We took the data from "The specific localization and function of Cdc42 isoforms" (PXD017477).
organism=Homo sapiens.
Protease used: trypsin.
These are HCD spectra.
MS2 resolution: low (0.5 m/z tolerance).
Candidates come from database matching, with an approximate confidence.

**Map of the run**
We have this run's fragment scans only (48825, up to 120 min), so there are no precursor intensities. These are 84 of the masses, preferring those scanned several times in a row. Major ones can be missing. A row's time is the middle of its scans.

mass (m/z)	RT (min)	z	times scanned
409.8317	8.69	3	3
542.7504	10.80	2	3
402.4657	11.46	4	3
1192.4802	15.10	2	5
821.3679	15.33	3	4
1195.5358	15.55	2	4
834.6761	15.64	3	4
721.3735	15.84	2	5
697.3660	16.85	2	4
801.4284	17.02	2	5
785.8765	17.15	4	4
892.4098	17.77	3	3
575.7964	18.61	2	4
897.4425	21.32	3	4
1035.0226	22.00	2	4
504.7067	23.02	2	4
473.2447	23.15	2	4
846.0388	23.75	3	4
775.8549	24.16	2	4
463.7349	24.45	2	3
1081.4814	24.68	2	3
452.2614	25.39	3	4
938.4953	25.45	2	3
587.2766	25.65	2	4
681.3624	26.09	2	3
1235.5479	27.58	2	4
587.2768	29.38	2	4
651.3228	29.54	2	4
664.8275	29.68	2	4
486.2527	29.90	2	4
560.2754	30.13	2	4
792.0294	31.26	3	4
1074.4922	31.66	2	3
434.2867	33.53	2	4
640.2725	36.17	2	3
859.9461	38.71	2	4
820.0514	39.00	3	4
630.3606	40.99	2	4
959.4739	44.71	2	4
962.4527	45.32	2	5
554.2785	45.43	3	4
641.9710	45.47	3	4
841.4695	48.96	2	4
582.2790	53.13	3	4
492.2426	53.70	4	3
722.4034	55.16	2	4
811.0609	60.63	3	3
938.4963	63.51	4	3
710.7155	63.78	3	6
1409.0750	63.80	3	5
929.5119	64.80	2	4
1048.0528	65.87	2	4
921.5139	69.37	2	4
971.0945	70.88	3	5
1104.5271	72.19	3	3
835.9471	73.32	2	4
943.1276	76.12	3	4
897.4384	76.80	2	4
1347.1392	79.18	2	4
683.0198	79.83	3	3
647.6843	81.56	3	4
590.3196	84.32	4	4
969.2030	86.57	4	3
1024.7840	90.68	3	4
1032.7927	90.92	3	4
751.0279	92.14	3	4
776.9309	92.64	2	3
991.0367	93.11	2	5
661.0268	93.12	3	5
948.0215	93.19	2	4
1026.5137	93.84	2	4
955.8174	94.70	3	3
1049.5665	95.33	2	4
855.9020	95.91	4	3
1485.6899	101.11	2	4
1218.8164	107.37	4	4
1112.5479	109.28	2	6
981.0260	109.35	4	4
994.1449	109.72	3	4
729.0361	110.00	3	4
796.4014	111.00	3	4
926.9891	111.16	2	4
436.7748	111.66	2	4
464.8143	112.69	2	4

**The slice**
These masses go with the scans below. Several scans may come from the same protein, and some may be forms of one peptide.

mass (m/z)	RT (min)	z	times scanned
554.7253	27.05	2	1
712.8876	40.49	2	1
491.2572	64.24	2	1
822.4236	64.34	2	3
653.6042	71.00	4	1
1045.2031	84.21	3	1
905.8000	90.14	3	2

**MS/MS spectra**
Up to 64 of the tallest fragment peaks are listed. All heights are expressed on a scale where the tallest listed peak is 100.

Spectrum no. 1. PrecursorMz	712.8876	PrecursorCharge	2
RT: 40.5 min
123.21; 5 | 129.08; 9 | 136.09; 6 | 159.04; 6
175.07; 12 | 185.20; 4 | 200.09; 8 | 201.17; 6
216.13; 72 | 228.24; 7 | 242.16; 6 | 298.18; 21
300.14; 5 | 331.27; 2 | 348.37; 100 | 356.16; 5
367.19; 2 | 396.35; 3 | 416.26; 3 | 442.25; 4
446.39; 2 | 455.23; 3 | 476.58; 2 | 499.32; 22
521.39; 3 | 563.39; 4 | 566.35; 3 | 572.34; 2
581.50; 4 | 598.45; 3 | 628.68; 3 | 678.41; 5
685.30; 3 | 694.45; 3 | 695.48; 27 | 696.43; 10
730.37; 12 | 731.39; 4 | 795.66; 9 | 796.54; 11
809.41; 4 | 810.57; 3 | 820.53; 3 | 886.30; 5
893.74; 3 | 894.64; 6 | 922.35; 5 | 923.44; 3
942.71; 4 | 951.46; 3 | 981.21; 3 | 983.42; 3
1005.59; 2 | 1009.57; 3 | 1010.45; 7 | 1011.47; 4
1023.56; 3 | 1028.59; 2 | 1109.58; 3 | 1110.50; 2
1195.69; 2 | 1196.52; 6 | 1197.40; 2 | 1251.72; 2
What each peak is:
m/z 175.07: y1
m/z 442.25: y4
m/z 598.45: y5
m/z 695.48: y6
m/z 348.37: y6^2+
m/z 455.23: y8^2+
m/z 563.39: y10^2+
m/z 300.14: b3
m/z 730.37: b7
m/z 983.42: b9
m/z 581.50: y5-NH3
m/z 678.41: y6-NH3
m/z 499.32: b5-NH3
m/z 809.41: b8-H2O
m/z 696.43: y6 M+1
m/z 731.39: b7 M+1
Best hit: LGELCVDPRPAVR - highly likely, 90%

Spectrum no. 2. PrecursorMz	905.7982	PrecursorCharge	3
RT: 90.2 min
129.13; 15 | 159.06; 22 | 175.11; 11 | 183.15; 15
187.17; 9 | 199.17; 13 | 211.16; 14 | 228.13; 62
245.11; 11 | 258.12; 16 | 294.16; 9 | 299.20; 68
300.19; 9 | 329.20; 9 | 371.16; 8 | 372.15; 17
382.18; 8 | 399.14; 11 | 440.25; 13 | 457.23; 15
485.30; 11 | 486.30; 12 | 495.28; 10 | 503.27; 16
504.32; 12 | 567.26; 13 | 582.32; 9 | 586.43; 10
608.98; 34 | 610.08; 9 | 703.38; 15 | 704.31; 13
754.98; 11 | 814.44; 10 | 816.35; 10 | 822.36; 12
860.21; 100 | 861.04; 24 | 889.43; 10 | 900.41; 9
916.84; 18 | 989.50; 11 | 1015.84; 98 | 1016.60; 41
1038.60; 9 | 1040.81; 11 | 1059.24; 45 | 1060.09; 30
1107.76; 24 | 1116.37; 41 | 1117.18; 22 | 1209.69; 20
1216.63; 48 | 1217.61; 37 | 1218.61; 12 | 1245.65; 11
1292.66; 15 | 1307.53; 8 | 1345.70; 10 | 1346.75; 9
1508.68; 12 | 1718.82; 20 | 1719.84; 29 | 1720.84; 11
What each peak is:
m/z 175.11: y1
m/z 183.15: y3^2+
m/z 1216.63: y11
m/z 608.98: y11^2+
m/z 1345.70: y12
m/z 1508.68: y13
m/z 754.98: y13^2+
m/z 1718.82: y15
m/z 860.21: y15^2+
m/z 916.84: y16^2+
m/z 1015.84: y18^2+
m/z 1059.24: y19^2+
m/z 1116.37: y20^2+
m/z 228.13: b2
m/z 299.20: b3
m/z 485.30: b4
m/z 1292.66: y23-H2O^2+
m/z 211.16: b2-NH3
m/z 582.32: b5-NH3
m/z 457.23: a4
m/z 159.06: Imm-W
m/z 1217.61: y11 M+1
m/z 1346.75: y12 M+1
Best hit: INAWNSPTLPIYEPGLKEVVESCR - highly likely, 90%

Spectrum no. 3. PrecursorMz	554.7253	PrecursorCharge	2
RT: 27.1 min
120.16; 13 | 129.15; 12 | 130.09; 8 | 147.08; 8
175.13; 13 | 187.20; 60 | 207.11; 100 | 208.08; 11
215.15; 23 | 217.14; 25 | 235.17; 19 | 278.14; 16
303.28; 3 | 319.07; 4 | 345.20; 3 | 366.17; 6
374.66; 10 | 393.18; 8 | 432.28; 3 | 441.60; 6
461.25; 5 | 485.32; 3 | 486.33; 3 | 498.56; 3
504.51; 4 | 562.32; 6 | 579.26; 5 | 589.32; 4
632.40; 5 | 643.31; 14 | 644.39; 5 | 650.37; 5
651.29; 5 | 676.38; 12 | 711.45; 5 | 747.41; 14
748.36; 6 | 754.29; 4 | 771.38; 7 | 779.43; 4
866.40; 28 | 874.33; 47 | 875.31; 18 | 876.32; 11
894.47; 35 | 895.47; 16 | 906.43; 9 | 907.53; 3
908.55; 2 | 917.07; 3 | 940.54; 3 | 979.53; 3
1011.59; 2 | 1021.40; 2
What each peak is:
m/z 147.08: y1
m/z 278.14: y2
m/z 393.18: y3
m/z 643.31: y5
m/z 771.38: y6
m/z 874.33: y7
m/z 1021.40: y8
m/z 235.17: b2
m/z 129.15: y1-H2O
m/z 754.29: y6-NH3
m/z 217.14: b2-H2O
m/z 207.11: a2
m/z 120.16: Imm-F
m/z 644.39: y5 M+1
m/z 875.31: y7 M+1
Best hit: SFCQSYDMK - highly likely, 90%

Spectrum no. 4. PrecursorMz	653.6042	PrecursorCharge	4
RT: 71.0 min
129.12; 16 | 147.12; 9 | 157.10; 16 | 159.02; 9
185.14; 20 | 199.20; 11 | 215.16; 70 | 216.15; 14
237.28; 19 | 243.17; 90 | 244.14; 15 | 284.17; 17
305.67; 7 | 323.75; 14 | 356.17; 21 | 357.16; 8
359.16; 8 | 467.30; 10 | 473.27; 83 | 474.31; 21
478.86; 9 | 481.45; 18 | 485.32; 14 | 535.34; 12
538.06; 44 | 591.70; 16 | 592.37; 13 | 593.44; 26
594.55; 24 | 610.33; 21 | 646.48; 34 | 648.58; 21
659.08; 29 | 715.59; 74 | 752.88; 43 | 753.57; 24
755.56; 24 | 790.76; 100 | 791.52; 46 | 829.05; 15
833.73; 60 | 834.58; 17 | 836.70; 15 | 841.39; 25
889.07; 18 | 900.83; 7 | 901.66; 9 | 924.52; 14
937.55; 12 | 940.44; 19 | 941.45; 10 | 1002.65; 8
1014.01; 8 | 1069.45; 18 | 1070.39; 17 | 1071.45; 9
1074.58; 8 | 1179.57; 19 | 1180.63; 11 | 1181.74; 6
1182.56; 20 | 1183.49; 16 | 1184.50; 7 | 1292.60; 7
What each peak is:
m/z 473.27: y4
m/z 237.28: y4^2+
m/z 610.33: y5
m/z 305.67: y5^2+
m/z 841.39: y7
m/z 940.44: y8
m/z 1069.45: y9
m/z 535.34: y9^2+
m/z 1182.56: y10
m/z 648.58: y11^2+
m/z 900.83: y16^2+
m/z 752.88: y19^3+
m/z 790.76: y20^3+
m/z 833.73: y21^3+
m/z 243.17: b2
m/z 356.17: b3
m/z 1179.57: b10
m/z 659.08: b11^2+
m/z 715.59: b12^2+
m/z 836.70: b14^2+
m/z 937.55: b16^2+
m/z 157.10: y1-H2O
m/z 359.16: y3-NH3
m/z 215.16: a2
m/z 159.02: Imm-W
m/z 474.31: y4 M+1
m/z 941.45: y8 M+1
m/z 1180.63: b10 M+1
m/z 1183.49: y10 M+1
Best hit: IEILWRPLTGHLLEVCQHPNSR - highly likely, 90%

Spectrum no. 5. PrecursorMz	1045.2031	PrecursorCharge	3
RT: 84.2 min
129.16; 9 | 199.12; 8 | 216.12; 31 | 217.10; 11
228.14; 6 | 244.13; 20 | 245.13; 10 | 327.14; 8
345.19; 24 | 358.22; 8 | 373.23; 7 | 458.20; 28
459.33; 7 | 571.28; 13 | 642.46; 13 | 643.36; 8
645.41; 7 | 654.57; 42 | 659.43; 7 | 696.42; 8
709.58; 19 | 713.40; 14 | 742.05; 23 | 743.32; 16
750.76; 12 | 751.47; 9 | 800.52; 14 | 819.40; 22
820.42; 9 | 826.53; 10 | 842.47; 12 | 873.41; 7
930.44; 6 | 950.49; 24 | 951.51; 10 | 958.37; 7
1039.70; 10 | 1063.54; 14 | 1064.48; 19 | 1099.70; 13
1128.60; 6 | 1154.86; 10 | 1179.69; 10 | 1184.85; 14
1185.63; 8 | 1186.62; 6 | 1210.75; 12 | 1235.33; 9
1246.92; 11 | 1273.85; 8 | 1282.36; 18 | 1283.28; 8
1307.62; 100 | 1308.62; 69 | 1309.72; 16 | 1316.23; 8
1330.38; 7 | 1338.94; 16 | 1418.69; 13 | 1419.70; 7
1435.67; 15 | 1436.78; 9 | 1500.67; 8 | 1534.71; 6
What each peak is:
m/z 244.13: y2
m/z 373.23: y3
m/z 659.43: y6
m/z 819.40: y8
m/z 950.49: y9
m/z 1063.54: y10
m/z 1307.62: y12
m/z 654.57: y12^2+
m/z 1435.67: y13
m/z 1534.71: y14
m/z 1154.86: y21^2+
m/z 1246.92: y23^2+
m/z 1282.36: y24^2+
m/z 1338.94: y25^2+
m/z 216.12: b2
m/z 345.19: b3
m/z 458.20: b4
m/z 571.28: b5
m/z 713.40: b7
m/z 826.53: b8
m/z 1500.67: b14
m/z 750.76: b14^2+
m/z 800.52: b15^2+
m/z 129.16: y1-H2O
m/z 1418.69: y13-NH3
m/z 199.12: b2-NH3
m/z 327.14: b3-H2O
m/z 696.42: b7-NH3
m/z 1179.69: b11-H2O
m/z 742.05: b14-H2O^2+
m/z 459.33: b4 M+1
m/z 820.42: y8 M+1
m/z 951.51: y9 M+1
m/z 1308.62: y12 M+1
m/z 1419.70: y13-NH3 M+1
m/z 1436.78: y13 M+1
Best hit: NTEILAALKENSSEVVQPFLMGCGTKEPK - highly likely, 90%

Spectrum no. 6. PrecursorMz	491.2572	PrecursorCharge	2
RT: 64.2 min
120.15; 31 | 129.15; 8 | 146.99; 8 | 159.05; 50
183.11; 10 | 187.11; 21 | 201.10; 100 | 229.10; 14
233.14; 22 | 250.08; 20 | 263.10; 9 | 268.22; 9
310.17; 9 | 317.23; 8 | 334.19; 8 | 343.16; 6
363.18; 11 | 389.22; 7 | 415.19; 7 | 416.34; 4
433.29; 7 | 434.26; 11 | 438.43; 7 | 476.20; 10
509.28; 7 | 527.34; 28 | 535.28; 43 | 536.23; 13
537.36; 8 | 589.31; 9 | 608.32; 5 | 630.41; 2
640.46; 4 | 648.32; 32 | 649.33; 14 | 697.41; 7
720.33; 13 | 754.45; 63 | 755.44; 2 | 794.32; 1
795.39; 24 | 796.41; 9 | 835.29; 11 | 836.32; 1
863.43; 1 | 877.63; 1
What each peak is:
m/z 146.99: y1
m/z 250.08: y2
m/z 363.18: y3
m/z 434.26: y4
m/z 535.28: y5
m/z 268.22: y5^2+
m/z 648.32: y6
m/z 795.39: y7
m/z 187.11: b2
m/z 334.19: b3
m/z 835.29: b8
m/z 129.15: y1-H2O
m/z 233.14: y2-NH3
m/z 630.41: y6-H2O
m/z 389.22: y7-H2O^2+
m/z 159.05: a2
m/z 120.15: Imm-F
m/z 536.23: y5 M+1
m/z 649.33: y6 M+1
m/z 796.41: y7 M+1
m/z 836.32: b8 M+1
Best hit: DAFITAICK - highly likely, 90%

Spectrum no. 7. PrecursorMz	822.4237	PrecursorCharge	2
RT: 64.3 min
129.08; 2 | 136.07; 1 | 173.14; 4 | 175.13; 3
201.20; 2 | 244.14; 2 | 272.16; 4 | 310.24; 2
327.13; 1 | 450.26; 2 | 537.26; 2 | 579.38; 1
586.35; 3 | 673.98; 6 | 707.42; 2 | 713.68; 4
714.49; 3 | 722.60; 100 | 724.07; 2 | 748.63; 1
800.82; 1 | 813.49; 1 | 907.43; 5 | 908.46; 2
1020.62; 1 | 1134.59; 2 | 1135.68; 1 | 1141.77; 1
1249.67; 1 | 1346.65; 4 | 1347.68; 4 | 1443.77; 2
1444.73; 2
What each peak is:
m/z 175.13: y1
m/z 450.26: y3
m/z 579.38: y4
m/z 707.42: y5
m/z 907.43: y7
m/z 1134.59: y9
m/z 1346.65: y11
m/z 673.98: y11^2+
m/z 1443.77: y12
m/z 722.60: y12^2+
m/z 201.20: b2
m/z 173.14: a2
m/z 908.46: y7 M+1
m/z 1135.68: y9 M+1
m/z 1347.68: y11 M+1
m/z 1444.73: y12 M+1
Best hit: SIPPDNLSIQEFQR - almost certain, 99%

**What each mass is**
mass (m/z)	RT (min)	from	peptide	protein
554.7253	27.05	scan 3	SFCQSYDMK	MON2
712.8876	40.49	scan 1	LGELCVDPRPAVR	MON2
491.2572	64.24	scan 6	DAFITAICK	MON2
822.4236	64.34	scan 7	SIPPDNLSIQEFQR	MON2
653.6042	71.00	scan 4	IEILWRPLTGHLLEVCQHPNSR	MON2
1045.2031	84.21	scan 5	NTEILAALKENSSEVVQPFLMGCGTKEPK	MON2
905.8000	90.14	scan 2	INAWNSPTLPIYEPGLKEVVESCR	UGDH

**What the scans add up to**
- Scans 1, 3, 4, 5, 6 and 7: 6 peptides of Protein MON2 homolog (MON2, Q7Z3U7). These scans cover residues 53-81, 371-379, 602-610, 809-830, 1029-1041 and 1505-1518 of its 1717 residues.